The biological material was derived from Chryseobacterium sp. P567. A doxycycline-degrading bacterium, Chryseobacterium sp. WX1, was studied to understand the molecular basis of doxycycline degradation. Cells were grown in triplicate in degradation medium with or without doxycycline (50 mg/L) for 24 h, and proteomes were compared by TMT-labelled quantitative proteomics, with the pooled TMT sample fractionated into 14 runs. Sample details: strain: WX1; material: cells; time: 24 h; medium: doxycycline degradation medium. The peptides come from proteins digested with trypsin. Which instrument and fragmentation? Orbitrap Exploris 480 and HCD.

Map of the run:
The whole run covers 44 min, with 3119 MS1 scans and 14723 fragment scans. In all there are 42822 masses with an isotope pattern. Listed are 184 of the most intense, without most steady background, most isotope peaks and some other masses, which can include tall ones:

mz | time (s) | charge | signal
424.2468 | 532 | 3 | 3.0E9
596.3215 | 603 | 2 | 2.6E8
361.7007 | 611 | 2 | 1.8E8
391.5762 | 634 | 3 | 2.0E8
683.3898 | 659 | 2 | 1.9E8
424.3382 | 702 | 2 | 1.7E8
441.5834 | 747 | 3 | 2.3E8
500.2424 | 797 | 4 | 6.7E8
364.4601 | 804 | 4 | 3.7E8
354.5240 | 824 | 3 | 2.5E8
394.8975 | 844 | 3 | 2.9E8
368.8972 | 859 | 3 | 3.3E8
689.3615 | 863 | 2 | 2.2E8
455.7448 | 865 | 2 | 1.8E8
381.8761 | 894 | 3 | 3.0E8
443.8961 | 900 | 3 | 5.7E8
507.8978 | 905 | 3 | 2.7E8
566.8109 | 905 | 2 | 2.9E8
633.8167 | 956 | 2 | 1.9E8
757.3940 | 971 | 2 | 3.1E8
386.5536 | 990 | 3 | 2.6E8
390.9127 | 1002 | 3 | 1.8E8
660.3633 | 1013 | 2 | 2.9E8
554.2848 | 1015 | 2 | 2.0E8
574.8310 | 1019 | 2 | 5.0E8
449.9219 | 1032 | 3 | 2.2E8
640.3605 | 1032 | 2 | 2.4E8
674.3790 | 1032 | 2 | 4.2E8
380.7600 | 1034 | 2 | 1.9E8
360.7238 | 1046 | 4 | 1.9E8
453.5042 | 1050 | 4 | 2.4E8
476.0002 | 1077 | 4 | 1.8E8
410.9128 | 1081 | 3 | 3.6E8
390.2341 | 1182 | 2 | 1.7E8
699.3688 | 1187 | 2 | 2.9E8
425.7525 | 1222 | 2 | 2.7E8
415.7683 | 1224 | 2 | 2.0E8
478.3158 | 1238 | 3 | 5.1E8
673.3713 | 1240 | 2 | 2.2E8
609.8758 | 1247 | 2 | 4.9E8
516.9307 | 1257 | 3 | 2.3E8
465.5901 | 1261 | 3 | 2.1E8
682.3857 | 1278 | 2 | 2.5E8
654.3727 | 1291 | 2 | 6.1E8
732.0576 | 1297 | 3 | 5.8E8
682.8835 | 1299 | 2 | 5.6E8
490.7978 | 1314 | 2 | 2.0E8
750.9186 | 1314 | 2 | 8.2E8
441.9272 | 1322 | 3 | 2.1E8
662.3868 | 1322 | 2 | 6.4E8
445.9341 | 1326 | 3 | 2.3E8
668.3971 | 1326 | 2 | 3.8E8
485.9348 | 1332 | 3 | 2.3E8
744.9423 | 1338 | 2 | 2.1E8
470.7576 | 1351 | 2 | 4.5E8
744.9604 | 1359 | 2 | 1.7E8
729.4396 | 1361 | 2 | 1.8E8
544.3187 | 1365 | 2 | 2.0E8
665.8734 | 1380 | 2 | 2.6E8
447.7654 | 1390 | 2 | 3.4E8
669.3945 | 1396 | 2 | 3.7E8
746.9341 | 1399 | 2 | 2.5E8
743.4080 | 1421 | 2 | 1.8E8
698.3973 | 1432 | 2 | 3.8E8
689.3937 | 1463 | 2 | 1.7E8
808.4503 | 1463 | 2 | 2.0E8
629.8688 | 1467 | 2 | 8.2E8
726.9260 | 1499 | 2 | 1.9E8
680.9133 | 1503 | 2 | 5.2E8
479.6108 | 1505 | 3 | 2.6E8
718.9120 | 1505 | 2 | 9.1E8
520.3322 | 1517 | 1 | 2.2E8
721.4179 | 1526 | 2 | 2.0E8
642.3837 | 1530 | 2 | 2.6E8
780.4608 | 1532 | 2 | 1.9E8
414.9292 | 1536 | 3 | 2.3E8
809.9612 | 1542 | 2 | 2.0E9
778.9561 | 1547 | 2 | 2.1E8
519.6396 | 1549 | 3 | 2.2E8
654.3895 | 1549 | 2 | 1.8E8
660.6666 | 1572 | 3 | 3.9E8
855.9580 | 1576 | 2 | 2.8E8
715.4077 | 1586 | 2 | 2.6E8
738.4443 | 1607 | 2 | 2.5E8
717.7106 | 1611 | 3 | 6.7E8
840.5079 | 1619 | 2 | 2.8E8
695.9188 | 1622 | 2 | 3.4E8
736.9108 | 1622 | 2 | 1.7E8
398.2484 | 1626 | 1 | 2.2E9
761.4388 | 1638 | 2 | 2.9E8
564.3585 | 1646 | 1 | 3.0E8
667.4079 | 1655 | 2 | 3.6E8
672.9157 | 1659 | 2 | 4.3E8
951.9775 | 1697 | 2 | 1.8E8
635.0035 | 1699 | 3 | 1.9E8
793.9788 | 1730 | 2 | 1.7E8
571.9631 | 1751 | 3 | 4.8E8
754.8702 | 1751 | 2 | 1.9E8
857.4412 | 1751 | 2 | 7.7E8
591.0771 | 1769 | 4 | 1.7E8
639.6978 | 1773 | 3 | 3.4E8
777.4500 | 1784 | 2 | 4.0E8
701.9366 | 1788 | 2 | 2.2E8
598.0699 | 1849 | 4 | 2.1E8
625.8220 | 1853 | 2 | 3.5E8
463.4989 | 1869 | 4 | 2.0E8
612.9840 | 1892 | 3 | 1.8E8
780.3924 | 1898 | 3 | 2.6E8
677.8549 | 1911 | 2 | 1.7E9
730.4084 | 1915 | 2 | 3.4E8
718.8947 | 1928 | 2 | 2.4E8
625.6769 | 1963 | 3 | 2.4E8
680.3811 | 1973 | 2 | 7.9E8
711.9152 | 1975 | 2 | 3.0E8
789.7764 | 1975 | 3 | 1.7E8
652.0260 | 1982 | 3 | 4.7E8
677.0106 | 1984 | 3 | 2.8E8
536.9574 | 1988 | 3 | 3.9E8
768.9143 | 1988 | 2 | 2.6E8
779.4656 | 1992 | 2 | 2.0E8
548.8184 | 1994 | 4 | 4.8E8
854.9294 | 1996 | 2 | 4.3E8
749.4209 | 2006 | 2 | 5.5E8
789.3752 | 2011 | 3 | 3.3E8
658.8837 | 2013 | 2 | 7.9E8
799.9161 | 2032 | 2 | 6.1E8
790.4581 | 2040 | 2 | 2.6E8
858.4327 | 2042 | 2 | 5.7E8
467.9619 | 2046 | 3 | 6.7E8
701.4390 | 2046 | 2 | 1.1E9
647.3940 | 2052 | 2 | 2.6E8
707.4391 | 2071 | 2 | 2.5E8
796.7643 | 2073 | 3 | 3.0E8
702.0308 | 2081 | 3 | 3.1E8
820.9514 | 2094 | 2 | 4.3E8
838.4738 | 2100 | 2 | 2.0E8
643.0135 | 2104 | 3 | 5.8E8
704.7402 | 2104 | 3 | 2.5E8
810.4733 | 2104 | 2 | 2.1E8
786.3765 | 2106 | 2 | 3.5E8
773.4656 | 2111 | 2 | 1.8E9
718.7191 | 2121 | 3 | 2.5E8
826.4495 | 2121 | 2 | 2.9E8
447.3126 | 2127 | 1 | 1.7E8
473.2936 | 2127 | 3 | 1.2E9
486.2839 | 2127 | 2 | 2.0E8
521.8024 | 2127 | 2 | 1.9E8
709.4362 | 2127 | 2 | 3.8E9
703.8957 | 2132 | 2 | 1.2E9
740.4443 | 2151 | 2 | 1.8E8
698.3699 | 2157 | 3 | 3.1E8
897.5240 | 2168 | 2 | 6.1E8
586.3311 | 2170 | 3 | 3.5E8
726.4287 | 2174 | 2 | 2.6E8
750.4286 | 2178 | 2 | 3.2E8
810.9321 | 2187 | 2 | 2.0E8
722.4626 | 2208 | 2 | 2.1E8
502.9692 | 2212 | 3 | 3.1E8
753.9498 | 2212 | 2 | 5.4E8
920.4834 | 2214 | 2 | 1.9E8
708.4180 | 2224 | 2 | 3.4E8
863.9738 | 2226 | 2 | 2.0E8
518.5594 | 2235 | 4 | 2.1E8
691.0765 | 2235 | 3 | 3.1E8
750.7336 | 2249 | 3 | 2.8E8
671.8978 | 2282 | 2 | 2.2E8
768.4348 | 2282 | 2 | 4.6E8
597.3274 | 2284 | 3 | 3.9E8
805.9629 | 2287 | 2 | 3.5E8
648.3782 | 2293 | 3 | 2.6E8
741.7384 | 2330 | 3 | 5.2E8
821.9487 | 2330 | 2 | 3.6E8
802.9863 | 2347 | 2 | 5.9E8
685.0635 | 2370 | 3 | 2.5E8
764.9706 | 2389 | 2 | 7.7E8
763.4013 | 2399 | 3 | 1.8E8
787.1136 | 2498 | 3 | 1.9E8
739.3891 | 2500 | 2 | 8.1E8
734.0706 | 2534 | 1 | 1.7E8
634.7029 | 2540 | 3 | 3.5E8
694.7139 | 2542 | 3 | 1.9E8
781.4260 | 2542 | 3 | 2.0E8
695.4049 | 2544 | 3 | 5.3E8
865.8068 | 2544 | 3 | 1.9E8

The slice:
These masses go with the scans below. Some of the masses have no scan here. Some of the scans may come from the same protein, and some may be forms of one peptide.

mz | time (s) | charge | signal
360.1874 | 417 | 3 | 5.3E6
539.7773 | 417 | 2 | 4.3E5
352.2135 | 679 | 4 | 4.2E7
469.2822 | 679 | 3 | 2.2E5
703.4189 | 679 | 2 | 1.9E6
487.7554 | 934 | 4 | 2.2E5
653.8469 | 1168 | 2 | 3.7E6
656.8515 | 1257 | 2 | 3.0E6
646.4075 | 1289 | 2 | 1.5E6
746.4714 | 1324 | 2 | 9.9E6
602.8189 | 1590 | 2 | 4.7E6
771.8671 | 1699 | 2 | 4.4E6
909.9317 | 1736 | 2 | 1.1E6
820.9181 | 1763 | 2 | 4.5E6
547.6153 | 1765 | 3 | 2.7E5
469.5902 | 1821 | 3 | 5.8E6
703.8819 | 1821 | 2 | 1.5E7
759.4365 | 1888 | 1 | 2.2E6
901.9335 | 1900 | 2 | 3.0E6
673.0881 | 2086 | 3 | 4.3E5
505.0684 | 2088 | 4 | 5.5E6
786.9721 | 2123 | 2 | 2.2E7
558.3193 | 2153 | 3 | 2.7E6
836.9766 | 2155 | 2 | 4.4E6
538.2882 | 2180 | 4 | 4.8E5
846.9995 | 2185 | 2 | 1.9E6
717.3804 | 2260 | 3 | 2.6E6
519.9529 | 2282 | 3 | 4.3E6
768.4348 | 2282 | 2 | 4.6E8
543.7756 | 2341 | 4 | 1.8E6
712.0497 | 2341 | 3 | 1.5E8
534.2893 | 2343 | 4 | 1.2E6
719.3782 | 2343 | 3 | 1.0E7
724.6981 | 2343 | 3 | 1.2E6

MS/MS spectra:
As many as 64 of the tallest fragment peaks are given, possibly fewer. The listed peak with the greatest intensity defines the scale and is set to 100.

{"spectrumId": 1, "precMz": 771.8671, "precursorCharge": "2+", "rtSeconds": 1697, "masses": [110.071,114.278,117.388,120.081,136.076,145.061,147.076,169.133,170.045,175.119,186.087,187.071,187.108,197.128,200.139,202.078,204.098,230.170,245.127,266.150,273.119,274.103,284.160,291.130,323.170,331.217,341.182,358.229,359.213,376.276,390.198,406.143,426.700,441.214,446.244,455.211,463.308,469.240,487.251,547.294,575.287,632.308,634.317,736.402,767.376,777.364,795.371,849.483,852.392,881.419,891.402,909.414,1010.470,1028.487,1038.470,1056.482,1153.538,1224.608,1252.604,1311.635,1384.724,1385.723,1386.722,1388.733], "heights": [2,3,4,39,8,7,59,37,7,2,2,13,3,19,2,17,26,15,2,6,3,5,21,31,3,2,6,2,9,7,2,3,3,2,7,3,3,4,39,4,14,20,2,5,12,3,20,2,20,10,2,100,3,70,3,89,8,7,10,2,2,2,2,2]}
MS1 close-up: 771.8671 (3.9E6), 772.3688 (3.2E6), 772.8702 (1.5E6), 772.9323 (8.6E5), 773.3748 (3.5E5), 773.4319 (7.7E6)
Annotation:
ion	m/z
imm. F	120.08
imm. Y	136.08
internal SG	145.06
y1	147.08
internal PV-28	169.13
y2-18	186.09
y2-17	187.07
internal VS	187.11
internal PV	197.13
y2	204.10
whole tag	230.17
internal FP	245.13
internal PVS-18	266.15
y3-18	273.12
y3-17	274.10
internal PVS	284.16
y3	291.13
a1	331.22
internal PVSG	341.18
b1	359.21
y4	390.20
b2	446.24
y5-18	469.24
y5	487.25
a3	547.29
b3	575.29
b4	632.31
y6	634.32
a5	767.38
b5-18	777.36
b5	795.37
b6	852.39
a7	881.42
b7-18	891.40
b7	909.41
a8	1028.49
b8-18	1038.47
b8	1056.48
b9	1153.54
a10	1224.61
b10	1252.60
Best match: (+229.16)-ESEGYGGFPVSGQ (0.99)

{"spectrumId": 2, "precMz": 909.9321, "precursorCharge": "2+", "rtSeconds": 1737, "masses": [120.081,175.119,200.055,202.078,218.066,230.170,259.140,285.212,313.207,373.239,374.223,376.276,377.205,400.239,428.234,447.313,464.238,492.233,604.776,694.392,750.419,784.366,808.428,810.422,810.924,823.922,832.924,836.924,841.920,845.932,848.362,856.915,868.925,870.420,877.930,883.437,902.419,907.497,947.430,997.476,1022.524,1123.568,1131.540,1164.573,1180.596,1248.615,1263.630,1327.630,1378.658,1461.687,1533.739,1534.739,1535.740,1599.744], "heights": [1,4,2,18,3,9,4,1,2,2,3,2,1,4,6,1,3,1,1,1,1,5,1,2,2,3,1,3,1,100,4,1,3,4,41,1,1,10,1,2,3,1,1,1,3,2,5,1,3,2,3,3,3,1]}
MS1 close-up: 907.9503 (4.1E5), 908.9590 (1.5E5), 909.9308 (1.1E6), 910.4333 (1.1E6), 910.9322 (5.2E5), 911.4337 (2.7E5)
Annotation:
ion	m/z
imm. F	120.08
y1	175.12
whole tag	230.17
y2-17	259.14
b1	377.21
b2-64	428.23
a2	464.24
b2	492.23
y6	694.39
y7	808.43
b6-64	848.36
parent-64^2	877.93
y8	907.50
b7-64	947.43
y9	1022.52
y10	1123.57
y11	1180.60
y12-64	1263.63
y12	1327.63
y13-64	1378.66
Best match: (+229.16)-M(+15.99)DM(+15.99)GTDVNFGTLTR (0.90)

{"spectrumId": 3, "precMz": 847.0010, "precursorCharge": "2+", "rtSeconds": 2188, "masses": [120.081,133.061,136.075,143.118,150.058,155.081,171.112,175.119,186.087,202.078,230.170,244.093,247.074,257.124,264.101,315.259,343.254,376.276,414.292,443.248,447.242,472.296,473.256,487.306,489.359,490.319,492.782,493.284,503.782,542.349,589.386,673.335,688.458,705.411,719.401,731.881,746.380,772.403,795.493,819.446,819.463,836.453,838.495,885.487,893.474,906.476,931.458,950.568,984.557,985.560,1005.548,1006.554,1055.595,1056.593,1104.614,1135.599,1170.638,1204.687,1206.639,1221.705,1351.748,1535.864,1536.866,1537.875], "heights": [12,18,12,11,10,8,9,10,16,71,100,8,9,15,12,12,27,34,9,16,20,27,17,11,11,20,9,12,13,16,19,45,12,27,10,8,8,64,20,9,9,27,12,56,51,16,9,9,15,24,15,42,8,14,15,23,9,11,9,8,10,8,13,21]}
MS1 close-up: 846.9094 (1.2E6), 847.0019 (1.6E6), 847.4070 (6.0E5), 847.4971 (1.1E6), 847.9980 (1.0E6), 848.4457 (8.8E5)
Annotation:
ion	m/z
imm. F	120.08
whole tag	230.17
a1	315.26
b1	343.25
y1	376.28
b2	472.30
y2	490.32
y3	589.39
y4	688.46
b6	906.48
b7	1005.55
b8	1104.61
y9-17	1204.69
y9	1221.71
Best match: (+229.16)-LEFGTEVVVNK(+229.16) (0.99)

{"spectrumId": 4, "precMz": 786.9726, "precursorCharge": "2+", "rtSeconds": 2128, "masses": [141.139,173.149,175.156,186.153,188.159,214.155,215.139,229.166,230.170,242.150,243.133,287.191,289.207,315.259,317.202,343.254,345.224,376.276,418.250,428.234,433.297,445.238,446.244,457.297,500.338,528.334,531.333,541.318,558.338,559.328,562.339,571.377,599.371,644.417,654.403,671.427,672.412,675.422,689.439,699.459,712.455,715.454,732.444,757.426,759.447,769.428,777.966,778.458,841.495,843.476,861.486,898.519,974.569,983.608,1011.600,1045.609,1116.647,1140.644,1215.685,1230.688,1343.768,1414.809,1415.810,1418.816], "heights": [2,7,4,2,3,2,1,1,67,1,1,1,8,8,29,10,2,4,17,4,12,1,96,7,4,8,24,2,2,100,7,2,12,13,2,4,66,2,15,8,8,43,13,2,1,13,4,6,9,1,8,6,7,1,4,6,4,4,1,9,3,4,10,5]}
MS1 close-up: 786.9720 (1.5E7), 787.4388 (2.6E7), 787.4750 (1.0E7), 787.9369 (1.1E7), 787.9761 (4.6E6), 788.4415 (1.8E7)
Annotation:
ion	m/z
whole tag	230.17
a1	315.26
b1	343.25
y1	376.28
y2	433.30
b2	457.30
a3	500.34
b3	528.33
y3	562.34
a4	571.38
b4	599.37
y4	675.42
b5	712.46
y5	732.44
parent-18^2	777.97
parent-17^2	778.46
b6	841.50
y6-18	843.48
y6	861.49
b7	898.52
y7	974.57
a8	983.61
b8	1011.60
y8	1045.61
y9	1116.65
b9	1140.64
y10	1230.69
Best match: (+229.16)-INAALEGIEGK(+229.16) (0.99)

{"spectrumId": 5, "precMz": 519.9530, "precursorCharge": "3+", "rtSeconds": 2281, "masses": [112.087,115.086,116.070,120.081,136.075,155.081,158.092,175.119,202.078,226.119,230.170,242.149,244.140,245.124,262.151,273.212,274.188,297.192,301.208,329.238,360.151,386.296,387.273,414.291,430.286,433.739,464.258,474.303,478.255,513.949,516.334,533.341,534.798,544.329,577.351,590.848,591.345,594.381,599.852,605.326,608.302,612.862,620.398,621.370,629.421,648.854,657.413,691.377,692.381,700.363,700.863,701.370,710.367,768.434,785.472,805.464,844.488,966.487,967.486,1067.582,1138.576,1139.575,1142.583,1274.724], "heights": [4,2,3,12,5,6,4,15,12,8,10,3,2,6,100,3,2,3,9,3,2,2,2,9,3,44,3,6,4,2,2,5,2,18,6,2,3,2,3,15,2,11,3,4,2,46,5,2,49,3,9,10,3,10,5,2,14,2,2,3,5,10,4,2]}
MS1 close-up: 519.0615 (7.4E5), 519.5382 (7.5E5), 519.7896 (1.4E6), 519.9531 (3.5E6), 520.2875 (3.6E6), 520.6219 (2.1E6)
Annotation: no ion series assigned
Best match: unidentified

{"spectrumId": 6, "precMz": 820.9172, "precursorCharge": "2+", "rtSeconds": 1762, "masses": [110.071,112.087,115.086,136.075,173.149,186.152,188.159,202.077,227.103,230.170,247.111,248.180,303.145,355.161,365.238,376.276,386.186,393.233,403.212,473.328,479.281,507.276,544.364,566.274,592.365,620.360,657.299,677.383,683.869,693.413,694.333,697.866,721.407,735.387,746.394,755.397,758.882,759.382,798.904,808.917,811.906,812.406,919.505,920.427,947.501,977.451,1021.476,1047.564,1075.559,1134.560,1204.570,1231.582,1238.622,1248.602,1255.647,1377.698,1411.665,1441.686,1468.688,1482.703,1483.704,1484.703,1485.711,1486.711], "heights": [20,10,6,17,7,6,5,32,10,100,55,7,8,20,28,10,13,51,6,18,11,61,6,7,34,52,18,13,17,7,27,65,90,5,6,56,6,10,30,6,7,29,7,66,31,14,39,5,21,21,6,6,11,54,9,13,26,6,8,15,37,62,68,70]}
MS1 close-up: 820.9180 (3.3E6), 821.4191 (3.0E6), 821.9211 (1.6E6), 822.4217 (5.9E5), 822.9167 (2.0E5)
Annotation:
ion	m/z
imm. R-17	112.09
imm. Y	136.08
internal PE	227.10
whole tag	230.17
y2	247.11
internal PEQ	355.16
a1	365.24
y3-17	386.19
b1	393.23
y3	403.21
a2	479.28
b2	507.28
y4	566.27
a3	592.37
b3	620.36
a4	693.41
y5	694.33
b9^2	697.87
b4	721.41
b10^2	746.39
parent-18^2	811.91
parent-17^2	812.41
a6	919.51
y7	920.43
b6	947.50
y8	1021.48
a7	1047.56
b7	1075.56
y9	1134.56
y10-17	1231.58
b8	1238.62
y10	1248.60
b9-17	1377.70
Best match: (+229.16)-YNITPEQYRPM (0.99)

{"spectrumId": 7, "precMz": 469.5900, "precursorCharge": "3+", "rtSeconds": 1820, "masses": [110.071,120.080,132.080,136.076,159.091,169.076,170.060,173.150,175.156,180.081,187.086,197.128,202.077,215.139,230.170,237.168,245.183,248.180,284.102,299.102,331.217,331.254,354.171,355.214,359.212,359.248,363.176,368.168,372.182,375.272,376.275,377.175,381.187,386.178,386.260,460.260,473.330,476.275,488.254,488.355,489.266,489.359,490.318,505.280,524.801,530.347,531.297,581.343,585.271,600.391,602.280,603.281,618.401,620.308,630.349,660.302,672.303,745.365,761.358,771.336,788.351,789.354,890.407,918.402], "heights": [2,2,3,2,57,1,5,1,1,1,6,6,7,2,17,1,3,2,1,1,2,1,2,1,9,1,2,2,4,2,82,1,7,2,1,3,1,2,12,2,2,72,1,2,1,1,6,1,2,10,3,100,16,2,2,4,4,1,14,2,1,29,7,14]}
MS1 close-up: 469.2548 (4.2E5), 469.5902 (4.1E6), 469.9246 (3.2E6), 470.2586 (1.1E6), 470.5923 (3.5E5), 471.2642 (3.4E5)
Annotation:
ion	m/z
imm. W	159.09
whole tag	230.17
y2^2	245.18
a1	331.22
b1	359.21
y1-17	359.25
y1	376.28
y5^2	460.26
b2	488.25
y2	489.36
b3-18	585.27
y3-18	600.39
b3	603.28
y3	618.40
b4	789.35
a5	890.41
b5	918.40
Best match: (+229.16)-EEDWELK(+229.16) (0.99)

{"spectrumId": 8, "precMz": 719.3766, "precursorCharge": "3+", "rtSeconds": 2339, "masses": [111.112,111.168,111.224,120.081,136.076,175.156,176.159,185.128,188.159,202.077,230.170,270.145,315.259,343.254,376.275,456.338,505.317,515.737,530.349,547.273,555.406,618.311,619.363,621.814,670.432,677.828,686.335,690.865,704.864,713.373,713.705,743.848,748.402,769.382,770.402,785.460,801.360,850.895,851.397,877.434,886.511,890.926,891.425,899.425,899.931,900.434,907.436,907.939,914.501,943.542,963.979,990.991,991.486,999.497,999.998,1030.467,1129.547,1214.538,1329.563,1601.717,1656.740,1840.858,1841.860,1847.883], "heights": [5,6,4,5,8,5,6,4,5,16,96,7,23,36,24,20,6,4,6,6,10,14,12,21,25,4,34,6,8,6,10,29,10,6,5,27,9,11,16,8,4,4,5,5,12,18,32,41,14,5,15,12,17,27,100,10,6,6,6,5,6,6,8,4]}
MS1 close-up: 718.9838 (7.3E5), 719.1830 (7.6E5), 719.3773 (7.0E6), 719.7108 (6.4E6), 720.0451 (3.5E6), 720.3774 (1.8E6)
Annotation:
ion	m/z
whole tag	230.17
a1	315.26
b1	343.25
y1	376.28
b2	456.34
y2	505.32
y6^2	515.74
b3	555.41
y3	619.36
y8^2	621.81
b4	670.43
y9^2	686.34
parent-18^3	713.37
parent-17^3	713.71
y10^2	743.85
y4	748.40
b5	785.46
y11^2	801.36
y12^2	850.90
y12^2 isotope	851.40
a6	886.51
y5	899.43
y13^2	907.44
y13^2 isotope	907.94
b6	914.50
y6	1030.47
y11	1601.72
Best match: (+229.16)-ILVDDELVMEENEK(+229.16) with a sodium ion in place of a proton (+21.982 Da); the site is not settled (0.90)

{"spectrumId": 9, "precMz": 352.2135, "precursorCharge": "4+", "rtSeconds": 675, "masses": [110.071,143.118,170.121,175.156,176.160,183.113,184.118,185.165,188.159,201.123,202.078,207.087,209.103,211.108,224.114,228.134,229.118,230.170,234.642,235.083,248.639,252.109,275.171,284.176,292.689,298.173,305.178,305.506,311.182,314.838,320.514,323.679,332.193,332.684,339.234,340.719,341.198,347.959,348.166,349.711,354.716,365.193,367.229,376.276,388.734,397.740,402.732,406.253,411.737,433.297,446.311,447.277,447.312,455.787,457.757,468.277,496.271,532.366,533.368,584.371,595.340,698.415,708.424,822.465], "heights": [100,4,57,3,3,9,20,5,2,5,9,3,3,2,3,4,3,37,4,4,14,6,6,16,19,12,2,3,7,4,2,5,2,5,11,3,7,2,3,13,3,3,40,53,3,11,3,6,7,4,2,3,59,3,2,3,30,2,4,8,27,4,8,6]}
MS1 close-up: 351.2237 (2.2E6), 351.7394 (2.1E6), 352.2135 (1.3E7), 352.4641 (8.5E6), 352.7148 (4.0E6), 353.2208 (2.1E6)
Annotation:
ion	m/z
imm. H	110.07
b1^2	184.12
internal EV-28	201.12
internal HA	209.10
internal EV-18	211.11
internal NH-28	224.11
internal IN	228.13
internal EV	229.12
whole tag	230.17
b2^2	248.64
internal NH	252.11
y3-17^2	284.18
y3^2	292.69
b3^2	298.17
b6^3	320.51
a1	339.23
y4-17^2	341.20
parent-17^4	347.96
y4^2	349.71
b4^2	354.72
internal INH	365.19
b1	367.23
y1	376.28
y5-17^2	397.74
b5-18^2	402.73
y5^2	406.25
b5^2	411.74
y6-17^2	447.28
y2	447.31
y6^2	455.79
a2	468.28
b2	496.27
y3	584.37
b3	595.34
y4	698.42
b4	708.42
b5	822.47
Best match: (+229.16)-HEVINHAK(+229.16) (0.99)

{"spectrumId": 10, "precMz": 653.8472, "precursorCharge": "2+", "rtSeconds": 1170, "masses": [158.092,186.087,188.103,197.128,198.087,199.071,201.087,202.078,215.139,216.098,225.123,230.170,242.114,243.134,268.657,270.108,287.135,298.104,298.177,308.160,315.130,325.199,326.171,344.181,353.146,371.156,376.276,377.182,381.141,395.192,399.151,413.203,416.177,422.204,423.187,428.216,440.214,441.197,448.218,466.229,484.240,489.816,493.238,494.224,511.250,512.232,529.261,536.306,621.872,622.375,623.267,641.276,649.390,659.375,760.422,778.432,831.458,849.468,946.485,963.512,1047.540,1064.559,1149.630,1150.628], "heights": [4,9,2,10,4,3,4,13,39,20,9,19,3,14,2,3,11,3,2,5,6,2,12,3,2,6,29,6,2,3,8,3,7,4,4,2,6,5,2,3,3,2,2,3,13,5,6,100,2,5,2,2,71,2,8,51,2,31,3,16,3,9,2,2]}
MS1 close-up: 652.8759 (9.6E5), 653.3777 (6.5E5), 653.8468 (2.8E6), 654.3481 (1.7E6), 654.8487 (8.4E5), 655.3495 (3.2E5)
Annotation:
ion	m/z
internal NA-28	158.09
internal NA	186.09
internal TN-28	188.10
internal TN-18	198.09
internal AE	201.09
a2	215.14
internal TN	216.10
b2-18	225.12
whole tag	230.17
b2	243.13
internal TNA	287.14
internal NAE	315.13
b3-18	326.17
b3	344.18
y1	376.28
internal TNAE	416.18
internal NAEI	428.22
b4-18	440.21
b4-17	441.20
b5-18	511.25
b5-17	512.23
b5	529.26
y2	536.31
b6-17	641.28
y3	649.39
y4-18	760.42
y4	778.43
y5-18	831.46
y5	849.47
y6-17	946.49
y6	963.51
y7-17	1047.54
y7	1064.56
Best match: ELTNAEIC(+57.02)K(+229.16) (0.99)

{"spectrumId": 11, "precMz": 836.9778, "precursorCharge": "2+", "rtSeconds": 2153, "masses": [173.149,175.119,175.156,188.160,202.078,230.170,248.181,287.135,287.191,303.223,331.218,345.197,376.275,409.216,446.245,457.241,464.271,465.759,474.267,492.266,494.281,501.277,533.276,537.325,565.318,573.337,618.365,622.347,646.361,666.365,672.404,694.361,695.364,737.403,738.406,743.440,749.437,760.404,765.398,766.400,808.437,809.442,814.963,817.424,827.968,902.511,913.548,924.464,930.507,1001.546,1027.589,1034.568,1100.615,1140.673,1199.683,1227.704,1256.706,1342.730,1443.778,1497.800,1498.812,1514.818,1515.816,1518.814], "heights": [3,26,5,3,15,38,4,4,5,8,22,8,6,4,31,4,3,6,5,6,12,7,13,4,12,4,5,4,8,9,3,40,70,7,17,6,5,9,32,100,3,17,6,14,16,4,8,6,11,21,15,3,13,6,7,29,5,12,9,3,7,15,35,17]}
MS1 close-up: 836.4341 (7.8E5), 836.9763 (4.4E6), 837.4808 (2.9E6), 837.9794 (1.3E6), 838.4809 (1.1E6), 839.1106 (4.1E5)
Annotation:
ion	m/z
y1	175.12
whole tag	230.17
y2-17	287.14
a1	303.22
b1	331.22
b2	446.25
y4-17	457.24
y4	474.27
b3	533.28
y5	573.34
a4	618.37
b4	646.36
y6	672.40
y7	743.44
b5	760.40
b6	817.42
parent-18^2	827.97
a7	902.51
y9	913.55
b7	930.51
b8	1001.55
y10	1027.59
b9	1100.62
y11	1140.67
b10	1199.68
y12	1227.70
b11	1256.71
y13	1342.73
Best match: (+229.16)-TN(+0.98)SINGLAVVGLER (0.99)

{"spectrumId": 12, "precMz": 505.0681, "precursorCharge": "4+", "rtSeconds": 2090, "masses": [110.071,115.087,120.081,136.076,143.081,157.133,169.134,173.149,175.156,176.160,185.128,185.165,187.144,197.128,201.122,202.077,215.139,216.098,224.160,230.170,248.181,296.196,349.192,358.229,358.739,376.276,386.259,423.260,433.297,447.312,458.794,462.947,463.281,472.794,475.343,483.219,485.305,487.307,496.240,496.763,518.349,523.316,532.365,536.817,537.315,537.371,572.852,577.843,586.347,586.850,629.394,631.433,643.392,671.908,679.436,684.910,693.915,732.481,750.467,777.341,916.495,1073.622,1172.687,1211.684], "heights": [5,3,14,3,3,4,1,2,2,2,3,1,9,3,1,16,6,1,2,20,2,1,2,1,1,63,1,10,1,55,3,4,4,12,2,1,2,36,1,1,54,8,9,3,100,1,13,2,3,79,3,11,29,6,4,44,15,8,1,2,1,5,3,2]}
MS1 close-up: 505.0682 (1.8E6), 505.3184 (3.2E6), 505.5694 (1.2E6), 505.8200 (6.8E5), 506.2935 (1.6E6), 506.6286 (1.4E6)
Annotation:
ion	m/z
internal AA-28	115.09
internal AA	143.08
internal LA-28	157.13
internal LA	185.13
internal IT-28	187.14
internal IT-18	197.13
internal IT	215.14
y2^2	224.16
whole tag	230.17
y5-17^2	358.23
b2^2	358.74
y1	376.28
b3^2	423.26
y2	447.31
b4^2	472.79
y3	518.35
b5^2	537.32
b6-18^2	577.84
b6^2	586.85
y4	631.43
b7^2	643.39
b8-18^2	684.91
b8^2	693.92
y5	732.48
b5	1073.62
b6	1172.69
Best match: (+229.16)-K(+229.16)EEVEVITLAAK(+229.16) (0.99)

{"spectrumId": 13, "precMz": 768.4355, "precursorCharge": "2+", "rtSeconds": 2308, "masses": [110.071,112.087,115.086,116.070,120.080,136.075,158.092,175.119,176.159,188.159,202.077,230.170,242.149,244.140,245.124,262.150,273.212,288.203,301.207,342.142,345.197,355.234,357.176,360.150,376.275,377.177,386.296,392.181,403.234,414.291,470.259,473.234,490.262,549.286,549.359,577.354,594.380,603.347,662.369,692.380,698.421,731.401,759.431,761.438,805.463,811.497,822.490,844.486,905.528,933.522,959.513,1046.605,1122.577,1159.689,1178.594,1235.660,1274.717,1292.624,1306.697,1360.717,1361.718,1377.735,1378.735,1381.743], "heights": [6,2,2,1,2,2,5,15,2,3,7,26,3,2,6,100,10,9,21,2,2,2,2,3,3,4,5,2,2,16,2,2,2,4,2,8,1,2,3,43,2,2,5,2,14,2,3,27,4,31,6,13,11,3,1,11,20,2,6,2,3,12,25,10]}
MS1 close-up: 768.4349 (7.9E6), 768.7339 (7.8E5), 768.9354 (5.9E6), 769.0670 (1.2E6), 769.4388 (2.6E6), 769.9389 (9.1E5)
Annotation:
ion	m/z
imm. R-17	112.09
imm. Y	136.08
y1-17	158.09
y1	175.12
whole tag	230.17
internal LQ	242.15
y2-18	244.14
y2-17	245.12
y2	262.15
a1	273.21
b1	301.21
internal LQI	355.23
internal DLQ	357.18
y3-17	360.15
y3	377.18
a2	386.30
internal LYD	392.18
b2	414.29
internal DLQI	470.26
y4-17	473.23
y4	490.26
a3	549.36
b3	577.35
y5	603.35
b4	692.38
y6	731.40
parent-18^2	759.43
b5	805.46
y7	844.49
a6	905.53
b6	933.52
y8	959.51
b7	1046.61
y9	1122.58
b8	1159.69
y10	1235.66
b9	1274.72
Best match: (+229.16)-ALYDLQIIDSR (0.99)

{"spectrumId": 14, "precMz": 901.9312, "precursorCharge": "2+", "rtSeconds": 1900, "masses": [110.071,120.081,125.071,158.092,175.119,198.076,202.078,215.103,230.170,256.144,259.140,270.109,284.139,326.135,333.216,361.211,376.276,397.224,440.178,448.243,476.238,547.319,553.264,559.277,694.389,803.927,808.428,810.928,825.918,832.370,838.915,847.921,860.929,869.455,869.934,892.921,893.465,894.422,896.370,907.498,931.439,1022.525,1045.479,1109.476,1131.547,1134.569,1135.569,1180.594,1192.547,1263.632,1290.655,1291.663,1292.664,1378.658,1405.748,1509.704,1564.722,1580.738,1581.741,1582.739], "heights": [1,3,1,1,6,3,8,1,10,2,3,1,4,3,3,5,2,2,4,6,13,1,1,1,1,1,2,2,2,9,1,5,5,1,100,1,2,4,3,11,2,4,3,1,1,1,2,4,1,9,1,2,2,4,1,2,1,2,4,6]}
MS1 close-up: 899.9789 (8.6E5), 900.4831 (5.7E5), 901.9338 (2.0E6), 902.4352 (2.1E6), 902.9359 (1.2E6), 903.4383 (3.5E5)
Relative to scan 2, the neutral mass is about 16.00 Da lighter. The peaks in common include that scan's y1, y6, y7, y8, y9 and y11. Moved by the same mass: scan 2's b1 to 361.21, b2 to 476.24.
Annotation:
ion	m/z
imm. F	120.08
y1-17	158.09
y1	175.12
whole tag	230.17
y2-17	259.14
a1	333.22
b1	361.21
a2	448.24
b2	476.24
y5	547.32
b3-64	559.28
y6	694.39
y7	808.43
b6-64	832.37
parent-64^2	869.93
parent-18^2	892.92
b6	896.37
y8	907.50
b7-64	931.44
y9	1022.53
b8-64	1045.48
b8	1109.48
y11	1180.59
b9-64	1192.55
y12-64	1263.63
y13-64	1378.66
b12-18	1509.70
Best match: (+229.16)-MDM(+15.99)GTDVNFGTLTR (0.99)

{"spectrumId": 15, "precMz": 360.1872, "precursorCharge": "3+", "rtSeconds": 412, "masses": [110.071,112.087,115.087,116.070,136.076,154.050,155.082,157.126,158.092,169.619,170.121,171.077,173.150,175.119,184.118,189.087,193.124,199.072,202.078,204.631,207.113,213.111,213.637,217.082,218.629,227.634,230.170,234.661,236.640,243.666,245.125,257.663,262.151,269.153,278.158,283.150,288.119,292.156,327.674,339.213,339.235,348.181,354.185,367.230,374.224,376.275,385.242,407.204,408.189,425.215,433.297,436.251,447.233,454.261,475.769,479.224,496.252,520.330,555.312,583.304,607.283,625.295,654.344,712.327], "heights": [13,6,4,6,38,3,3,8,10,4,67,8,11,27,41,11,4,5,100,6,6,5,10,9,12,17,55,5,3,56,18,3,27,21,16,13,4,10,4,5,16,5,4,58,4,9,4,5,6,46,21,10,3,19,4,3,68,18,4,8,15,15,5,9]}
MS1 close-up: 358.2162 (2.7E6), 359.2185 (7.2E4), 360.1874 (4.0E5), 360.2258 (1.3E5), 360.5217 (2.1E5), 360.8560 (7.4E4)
Annotation:
ion	m/z
imm. H	110.07
imm. R-17	112.09
imm. Y	136.08
y1-17	158.09
y1	175.12
b1^2	184.12
internal SE-28	189.09
internal SE-18	199.07
y3^2	213.11
internal SE	217.08
b2-18^2	218.63
b2^2	227.63
whole tag	230.17
y2-17	245.13
y2	262.15
b3-18^2	283.15
internal SEA	288.12
b3^2	292.16
b4^2	327.67
a1	339.24
parent-18^3	354.19
b1	367.23
y3-18	407.20
y3-17	408.19
y3	425.22
b2-18	436.25
b2	454.26
y4-17	479.22
y4	496.25
a3	555.31
b3	583.30
y5-18	607.28
y5	625.30
b4	654.34
y6	712.33
Best match: (+229.16)-HSEAYSR (0.99)

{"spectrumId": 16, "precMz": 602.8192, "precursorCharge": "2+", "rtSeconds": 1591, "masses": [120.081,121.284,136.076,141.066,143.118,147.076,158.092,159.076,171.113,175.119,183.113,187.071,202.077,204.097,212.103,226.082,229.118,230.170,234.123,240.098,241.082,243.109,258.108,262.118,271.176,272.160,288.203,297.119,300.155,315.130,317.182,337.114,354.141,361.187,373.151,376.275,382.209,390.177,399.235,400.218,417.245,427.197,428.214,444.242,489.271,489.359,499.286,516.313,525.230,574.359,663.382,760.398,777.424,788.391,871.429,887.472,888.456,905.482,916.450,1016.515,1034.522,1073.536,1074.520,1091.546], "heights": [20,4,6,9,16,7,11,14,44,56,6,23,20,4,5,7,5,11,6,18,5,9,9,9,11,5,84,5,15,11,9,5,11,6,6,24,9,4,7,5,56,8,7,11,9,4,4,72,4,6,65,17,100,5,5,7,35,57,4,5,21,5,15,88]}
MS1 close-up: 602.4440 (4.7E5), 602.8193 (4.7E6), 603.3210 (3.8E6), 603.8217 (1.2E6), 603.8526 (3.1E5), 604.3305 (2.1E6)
Annotation:
ion	m/z
imm. F	120.08
a2	143.12
y1-17	158.09
internal GE-28	159.08
b2	171.11
y1	175.12
internal GE	187.07
internal VE	229.12
internal NF-28	234.12
internal EQ-18	240.10
internal QN	243.11
internal EQ	258.11
internal NF	262.12
y2-17	271.18
a3	272.16
y2	288.20
internal GEQ-18	297.12
b3	300.16
internal GEQ	315.13
internal NFV	361.19
internal QNF	390.18
y3-18	399.24
y3-17	400.22
y3	417.25
b4	428.21
y7-18^2	444.24
internal FVEL	489.27
y4-17	499.29
y4	516.31
b5-17	525.23
y5	663.38
y6-17	760.40
y6	777.42
b7	788.39
y7-18	887.47
y7-17	888.46
y7	905.48
y8-18	1016.52
y8	1034.52
y9-18	1073.54
y9-17	1074.52
y9	1091.55
Best match: LGEQNFVELR (0.99)

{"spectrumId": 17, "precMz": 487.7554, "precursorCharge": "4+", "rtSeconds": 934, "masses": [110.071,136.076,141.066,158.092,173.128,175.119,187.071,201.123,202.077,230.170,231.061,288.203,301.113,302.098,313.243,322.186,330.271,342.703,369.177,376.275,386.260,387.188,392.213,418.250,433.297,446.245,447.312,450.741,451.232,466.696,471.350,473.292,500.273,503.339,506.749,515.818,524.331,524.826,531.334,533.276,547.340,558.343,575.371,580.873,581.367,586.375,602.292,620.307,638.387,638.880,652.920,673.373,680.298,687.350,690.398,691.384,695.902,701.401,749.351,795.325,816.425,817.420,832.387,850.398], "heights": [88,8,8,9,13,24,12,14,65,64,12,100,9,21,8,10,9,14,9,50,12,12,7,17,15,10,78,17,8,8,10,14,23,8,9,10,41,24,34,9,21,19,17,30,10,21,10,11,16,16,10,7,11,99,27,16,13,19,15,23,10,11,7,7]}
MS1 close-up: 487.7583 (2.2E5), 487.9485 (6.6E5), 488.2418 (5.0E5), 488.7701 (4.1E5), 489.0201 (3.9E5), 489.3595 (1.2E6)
Annotation:
ion	m/z
imm. H	110.07
whole tag	230.17
y4^2	342.70
y1	376.28
a2	418.25
y2	433.30
b2	446.25
y6^2	450.74
y7^2	500.27
b3	533.28
y3	547.34
b4	620.31
b5	749.35
b6-18	832.39
b6	850.40
Best match: (+229.16)-TDSSETVVTDHNGK(+229.16) (0.99)

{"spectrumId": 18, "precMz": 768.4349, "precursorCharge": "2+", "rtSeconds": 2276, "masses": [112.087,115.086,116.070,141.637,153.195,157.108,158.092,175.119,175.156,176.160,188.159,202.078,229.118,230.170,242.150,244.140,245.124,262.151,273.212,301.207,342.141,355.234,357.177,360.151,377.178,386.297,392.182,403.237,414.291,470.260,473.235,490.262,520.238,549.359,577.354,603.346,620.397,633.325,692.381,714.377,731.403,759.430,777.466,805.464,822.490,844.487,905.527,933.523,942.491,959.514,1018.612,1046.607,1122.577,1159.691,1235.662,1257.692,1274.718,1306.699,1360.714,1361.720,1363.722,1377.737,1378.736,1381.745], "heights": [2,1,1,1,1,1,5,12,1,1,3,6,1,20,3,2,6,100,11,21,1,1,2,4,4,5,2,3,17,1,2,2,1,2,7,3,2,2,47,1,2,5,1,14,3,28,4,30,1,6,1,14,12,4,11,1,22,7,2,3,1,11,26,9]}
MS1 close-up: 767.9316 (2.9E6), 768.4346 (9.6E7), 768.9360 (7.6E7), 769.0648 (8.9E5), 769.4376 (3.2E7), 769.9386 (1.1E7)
The same precursor as scan 13. The peaks in common include that scan's y3, y4, y5, y6, y7, y8, y9 and y10.
Annotation:
ion	m/z
imm. R-17	112.09
y1-18	157.11
y1-17	158.09
y1	175.12
internal DL	229.12
whole tag	230.17
internal LQ	242.15
y2-18	244.14
y2-17	245.12
y2	262.15
a1	273.21
b1	301.21
internal LQI	355.23
internal DLQ	357.18
y3-17	360.15
y3	377.18
a2	386.30
internal LYD	392.18
b2	414.29
internal DLQI	470.26
y4-17	473.24
y4	490.26
internal YDLQ	520.24
a3	549.36
b3	577.35
y5	603.35
b4	692.38
y6-17	714.38
y6	731.40
parent-18^2	759.43
a5	777.47
b5	805.46
y7	844.49
a6	905.53
b6	933.52
y8-17	942.49
y8	959.51
a7	1018.61
b7	1046.61
y9	1122.58
b8	1159.69
y10	1235.66
b9-17	1257.69
b9	1274.72
Best match: (+229.16)-ALYDLQIIDSR (0.99)

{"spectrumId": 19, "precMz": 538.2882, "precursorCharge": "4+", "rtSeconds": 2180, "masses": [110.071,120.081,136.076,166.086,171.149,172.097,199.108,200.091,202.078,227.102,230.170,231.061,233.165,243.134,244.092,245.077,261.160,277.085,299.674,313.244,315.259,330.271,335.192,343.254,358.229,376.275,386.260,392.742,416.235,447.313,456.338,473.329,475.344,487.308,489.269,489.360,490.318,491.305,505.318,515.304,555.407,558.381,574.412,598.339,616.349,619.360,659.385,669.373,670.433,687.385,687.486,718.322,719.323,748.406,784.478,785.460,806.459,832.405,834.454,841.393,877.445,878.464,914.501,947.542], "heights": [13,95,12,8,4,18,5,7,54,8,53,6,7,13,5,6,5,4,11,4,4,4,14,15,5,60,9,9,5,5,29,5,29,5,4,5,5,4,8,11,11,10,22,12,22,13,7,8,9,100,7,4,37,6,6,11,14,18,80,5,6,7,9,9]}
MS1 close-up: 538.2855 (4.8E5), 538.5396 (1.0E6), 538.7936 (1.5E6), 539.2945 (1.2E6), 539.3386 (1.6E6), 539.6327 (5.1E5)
Relative to scan 8, the neutral mass is about 5.98 Da lighter. Shared peaks include scan 8's b3, b4, b5, b6, y1, y2, y3 and y4.
Annotation:
ion	m/z
whole tag	230.17
a1	315.26
b1	343.25
y1	376.28
b2	456.34
y2-18	487.31
y2	505.32
b3	555.41
y3	619.36
b4	670.43
y4	748.41
b5	785.46
y5	877.45
b6	914.50
Best match: (+229.16)-ILVDDELVM(+15.99)EENEK(+229.16) (0.99)

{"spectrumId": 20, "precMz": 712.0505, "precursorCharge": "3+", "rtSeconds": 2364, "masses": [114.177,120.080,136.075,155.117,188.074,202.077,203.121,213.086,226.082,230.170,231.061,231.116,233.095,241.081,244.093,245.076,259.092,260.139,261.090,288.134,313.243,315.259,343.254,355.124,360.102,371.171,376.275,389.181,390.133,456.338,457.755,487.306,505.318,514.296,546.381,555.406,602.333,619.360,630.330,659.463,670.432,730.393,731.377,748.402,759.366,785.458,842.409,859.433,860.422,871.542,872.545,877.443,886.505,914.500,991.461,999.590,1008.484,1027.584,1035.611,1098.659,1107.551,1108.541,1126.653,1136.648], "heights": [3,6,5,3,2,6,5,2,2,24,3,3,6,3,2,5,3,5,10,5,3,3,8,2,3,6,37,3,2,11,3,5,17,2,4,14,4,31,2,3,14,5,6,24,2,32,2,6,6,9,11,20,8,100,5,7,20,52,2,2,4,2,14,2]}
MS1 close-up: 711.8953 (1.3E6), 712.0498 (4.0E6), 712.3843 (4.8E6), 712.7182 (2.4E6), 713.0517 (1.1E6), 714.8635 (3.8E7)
Compared with scan 19, the neutral mass is about 15.99 Da lighter. The peaks in common include scan 19's b4, b5, b6, y1, y2, y3, y4 and y5.
Annotation:
ion	m/z
internal VM-28	203.12
internal EN-18	226.08
whole tag	230.17
internal DD	231.06
internal VM	231.12
internal ME-28	233.10
internal EE-18	241.08
internal EN	244.09
internal DE	245.08
internal EE	259.09
internal ME	261.09
a1	315.26
b1	343.25
internal DDE	360.10
y1	376.28
internal MEE	390.13
b2	456.34
y2-18	487.31
y2	505.32
b3	555.41
y3-17	602.33
y3	619.36
b4	670.43
y4-18	730.39
y4-17	731.38
y4	748.40
b5	785.46
y5-18	859.43
y5-17	860.42
y5	877.44
a6	886.51
b6	914.50
y6-17	991.46
a7	999.59
y6	1008.48
b7	1027.58
a8	1098.66
y7	1107.55
b8	1126.65
Best match: (+229.16)-ILVDDELVMEENEK(+229.16) (0.99)

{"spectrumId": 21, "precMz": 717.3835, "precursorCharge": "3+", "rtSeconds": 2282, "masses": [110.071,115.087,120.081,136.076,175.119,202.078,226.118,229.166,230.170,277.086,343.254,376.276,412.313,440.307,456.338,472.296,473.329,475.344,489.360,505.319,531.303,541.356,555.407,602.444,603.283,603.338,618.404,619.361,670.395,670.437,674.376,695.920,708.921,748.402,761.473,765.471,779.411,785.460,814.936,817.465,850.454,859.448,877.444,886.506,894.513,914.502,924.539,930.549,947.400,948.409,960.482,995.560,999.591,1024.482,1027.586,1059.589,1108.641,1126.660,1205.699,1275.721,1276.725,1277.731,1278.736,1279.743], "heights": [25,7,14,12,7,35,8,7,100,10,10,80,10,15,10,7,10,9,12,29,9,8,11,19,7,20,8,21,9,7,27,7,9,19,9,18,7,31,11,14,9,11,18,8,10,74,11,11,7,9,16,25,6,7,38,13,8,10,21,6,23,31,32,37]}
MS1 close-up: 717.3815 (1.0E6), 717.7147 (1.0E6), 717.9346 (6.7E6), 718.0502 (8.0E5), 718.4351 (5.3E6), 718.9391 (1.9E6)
The same neutral mass as scan 19, at another charge, but 2 min later. The peaks in common include scan 19's b4, b5, b6, y1, y2, y3, y4 and y5.
Annotation:
ion	m/z
whole tag	230.17
b1	343.25
y1	376.28
b2	456.34
y2	505.32
b3	555.41
y3	619.36
b4	670.44
y4	748.40
b5	785.46
y5	877.44
a6	886.51
b6	914.50
y6-64	960.48
a7	999.59
y6	1024.48
b7	1027.59
b8-18	1108.64
b8	1126.66
Best match: (+229.16)-ILVDDELVM(+15.99)EENEK(+229.16) (0.99)

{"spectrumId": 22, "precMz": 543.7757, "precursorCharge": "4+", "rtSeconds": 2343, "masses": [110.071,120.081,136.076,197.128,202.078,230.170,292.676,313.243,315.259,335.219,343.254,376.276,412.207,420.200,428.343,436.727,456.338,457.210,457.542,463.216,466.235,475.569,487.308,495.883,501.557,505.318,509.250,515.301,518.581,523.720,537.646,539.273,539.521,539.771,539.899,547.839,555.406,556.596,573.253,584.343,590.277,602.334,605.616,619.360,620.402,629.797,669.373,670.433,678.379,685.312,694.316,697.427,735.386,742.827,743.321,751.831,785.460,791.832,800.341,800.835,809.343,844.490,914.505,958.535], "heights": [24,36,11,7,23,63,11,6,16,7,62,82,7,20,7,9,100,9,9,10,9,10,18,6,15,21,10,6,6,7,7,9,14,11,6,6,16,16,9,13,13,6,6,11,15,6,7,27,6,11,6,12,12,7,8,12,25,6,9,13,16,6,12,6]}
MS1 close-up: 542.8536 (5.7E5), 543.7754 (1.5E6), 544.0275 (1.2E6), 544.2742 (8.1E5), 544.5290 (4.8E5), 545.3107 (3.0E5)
Against scan 20, this peptide measures about 37.94 Da heavier. Shared peaks include scan 20's b2, b3, b4, b5, b6, y1, y2 and y3.
Annotation:
ion	m/z
whole tag	230.17
a1	315.26
b1	343.25
y1	376.28
a2	428.34
b2	456.34
y2-18	487.31
y2	505.32
y6^2	523.72
parent-18^4	539.27
parent-17^4	539.52
parent-17^4 isotope	539.77
b3	555.41
y7^2	573.25
y3-17	602.33
y3	619.36
y8^2	629.80
b4	670.43
y9-18^2	685.31
y9^2	694.32
y10-18^2	742.83
y10-17^2	743.32
y10^2	751.83
b5	785.46
y11-18^2	800.34
y11-17^2	800.84
y11^2	809.34
b6	914.51
Best match: (+229.16)-ILVDDELVMEENEK(+229.16) + a calcium ion in place of two protons (+37.947 Da) (site open) (0.90)

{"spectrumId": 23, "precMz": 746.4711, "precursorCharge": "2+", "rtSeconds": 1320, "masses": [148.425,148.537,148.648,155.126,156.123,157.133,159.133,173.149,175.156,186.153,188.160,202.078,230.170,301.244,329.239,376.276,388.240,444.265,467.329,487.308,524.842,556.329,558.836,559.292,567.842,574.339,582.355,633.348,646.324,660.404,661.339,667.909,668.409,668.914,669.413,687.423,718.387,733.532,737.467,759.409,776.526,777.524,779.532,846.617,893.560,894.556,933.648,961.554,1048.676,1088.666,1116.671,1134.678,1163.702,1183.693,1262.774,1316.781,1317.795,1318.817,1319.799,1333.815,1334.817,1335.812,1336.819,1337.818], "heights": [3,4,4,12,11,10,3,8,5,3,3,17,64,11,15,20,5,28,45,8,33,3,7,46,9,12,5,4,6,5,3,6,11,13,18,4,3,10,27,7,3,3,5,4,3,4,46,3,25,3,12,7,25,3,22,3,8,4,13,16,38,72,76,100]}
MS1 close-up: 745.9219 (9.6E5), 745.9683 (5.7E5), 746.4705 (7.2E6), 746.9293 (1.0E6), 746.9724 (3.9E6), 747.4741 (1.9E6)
Annotation:
ion	m/z
whole tag	230.17
a1	301.24
b1	329.24
y1	376.28
b2	444.27
y4^2	467.33
y5^2	524.84
b6^2	558.84
b3	559.29
y6^2	582.36
b4	646.32
y2	733.53
parent-18^2	737.47
b5	759.41
y3	846.62
y4	933.65
y5	1048.68
a6	1088.67
b6	1116.67
y6	1163.70
Best match: (+229.16)-VDDSLK(+229.16)K(+229.16) (0.99)

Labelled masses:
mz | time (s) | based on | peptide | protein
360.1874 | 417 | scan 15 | (+229.16)-HSEAYSR | ribonucleoside-diphosphate reductase (A0A5R9PML1)
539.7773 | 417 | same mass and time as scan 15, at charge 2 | (+229.16)-HSEAYSR | ribonucleoside-diphosphate reductase (A0A5R9PML1)
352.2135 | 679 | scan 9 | (+229.16)-HEVINHAK(+229.16) | Zinc ribbon domain (A0A411DLF6)
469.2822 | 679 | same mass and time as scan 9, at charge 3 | (+229.16)-HEVINHAK(+229.16) | Zinc ribbon domain (A0A411DLF6)
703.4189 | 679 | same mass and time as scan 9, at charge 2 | (+229.16)-HEVINHAK(+229.16) | Zinc ribbon domain (A0A411DLF6)
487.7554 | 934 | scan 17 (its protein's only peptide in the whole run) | (+229.16)-TDSSETVVTDHNGK(+229.16) | Uncharacterized protein (A0A1Z3W876) (rests on one peptide)
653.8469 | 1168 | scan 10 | ELTNAEIC(+57.02)K(+229.16) | SPOR domain-containing protein (A0A411DRM5)
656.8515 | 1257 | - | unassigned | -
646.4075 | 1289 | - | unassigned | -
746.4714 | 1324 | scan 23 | (+229.16)-VDDSLK(+229.16)K(+229.16) | ribonucleoside-diphosphate reductase (A0A5R9PML1)
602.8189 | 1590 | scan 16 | LGEQNFVELR | Multidrug-efflux transporter (A0A411DTA5)
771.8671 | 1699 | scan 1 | (+229.16)-ESEGYGGFPVSGQ | mqo
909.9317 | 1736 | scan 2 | (+229.16)-M(+15.99)DM(+15.99)GTDVNFGTLTR | mqo
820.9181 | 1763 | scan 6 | (+229.16)-YNITPEQYRPM | ribonucleoside-diphosphate reductase (A0A5R9PML1)
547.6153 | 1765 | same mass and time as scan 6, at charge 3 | (+229.16)-YNITPEQYRPM | ribonucleoside-diphosphate reductase (A0A5R9PML1)
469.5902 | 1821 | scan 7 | (+229.16)-EEDWELK(+229.16) | mqo
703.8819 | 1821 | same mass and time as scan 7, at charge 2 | (+229.16)-EEDWELK(+229.16) | mqo
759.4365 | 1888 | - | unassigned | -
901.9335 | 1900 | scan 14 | (+229.16)-MDM(+15.99)GTDVNFGTLTR | mqo
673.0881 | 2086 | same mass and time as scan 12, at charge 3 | (+229.16)-K(+229.16)EEVEVITLAAK(+229.16) | Multidrug-efflux transporter (A0A411DTA5)
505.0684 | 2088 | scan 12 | (+229.16)-K(+229.16)EEVEVITLAAK(+229.16) | Multidrug-efflux transporter (A0A411DTA5)
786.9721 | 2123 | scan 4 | (+229.16)-INAALEGIEGK(+229.16) | SPOR domain-containing protein (A0A411DRM5)
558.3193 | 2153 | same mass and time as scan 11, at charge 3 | (+229.16)-TN(+0.98)SINGLAVVGLER | Zinc ribbon domain (A0A411DLF6)
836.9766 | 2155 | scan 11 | (+229.16)-TN(+0.98)SINGLAVVGLER | Zinc ribbon domain (A0A411DLF6)
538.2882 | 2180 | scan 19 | (+229.16)-ILVDDELVM(+15.99)EENEK(+229.16) | Zinc ribbon domain (A0A411DLF6)
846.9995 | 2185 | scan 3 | (+229.16)-LEFGTEVVVNK(+229.16) | mqo
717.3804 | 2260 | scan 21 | (+229.16)-ILVDDELVM(+15.99)EENEK(+229.16) | Zinc ribbon domain (A0A411DLF6)
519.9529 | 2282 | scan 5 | unassigned | -
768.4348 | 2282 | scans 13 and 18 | (+229.16)-ALYDLQIIDSR | Zinc ribbon domain (A0A411DLF6)
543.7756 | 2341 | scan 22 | (+229.16)-ILVDDELVMEENEK(+229.16) + a calcium ion in place of two protons (+37.947 Da) (site open) | Zinc ribbon domain (A0A411DLF6)
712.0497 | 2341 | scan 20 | (+229.16)-ILVDDELVMEENEK(+229.16) | Zinc ribbon domain (A0A411DLF6)
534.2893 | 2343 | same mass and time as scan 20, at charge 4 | (+229.16)-ILVDDELVMEENEK(+229.16) | Zinc ribbon domain (A0A411DLF6)
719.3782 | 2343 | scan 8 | (+229.16)-ILVDDELVMEENEK(+229.16) with a sodium ion in place of a proton (+21.982 Da); the site is not settled | Zinc ribbon domain (A0A411DLF6)
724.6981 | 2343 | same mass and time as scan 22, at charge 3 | (+229.16)-ILVDDELVMEENEK(+229.16) + a calcium ion in place of two protons (+37.947 Da) (site open) | Zinc ribbon domain (A0A411DLF6)

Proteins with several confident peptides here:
- Scans 1, 2, 3, 7 and 14: 4 peptides of Probable malate:quinone oxidoreductase (mqo, A0A411DPT8, Chryseobacterium indologenes). These scans cover residues 182-195, 265-277, 392-398 and 417-427 of its 501 residues.
- Scans 4 and 10: 2 peptides of SPOR domain-containing protein (EU348_18215, A0A411DRM5, Chryseobacterium indologenes). These scans cover residues 43-53 and 90-98 of its 185 residues.
- Scans 6, 15 and 23: 3 peptides of ribonucleoside-diphosphate reductase (EG352_10485, A0A5R9PML1, Chryseobacterium indologenes). These scans cover residues 100-106, 265-271 and 278-288 of its 324 residues.
- Scans 8, 9, 11, 13, 18, 19, 20, 21 and 22: 4 peptides of Zinc ribbon domain (EU348_08440, A0A411DLF6, Chryseobacterium indologenes). These scans cover residues 15-25, 72-79, 192-205 and 238-251 of its 258 residues.
- Scans 12 and 16: 2 peptides of Multidrug-efflux transporter (EU348_21540, A0A411DTA5, Chryseobacterium indologenes). These scans cover residues 306-315 and 350-361 of its 453 residues.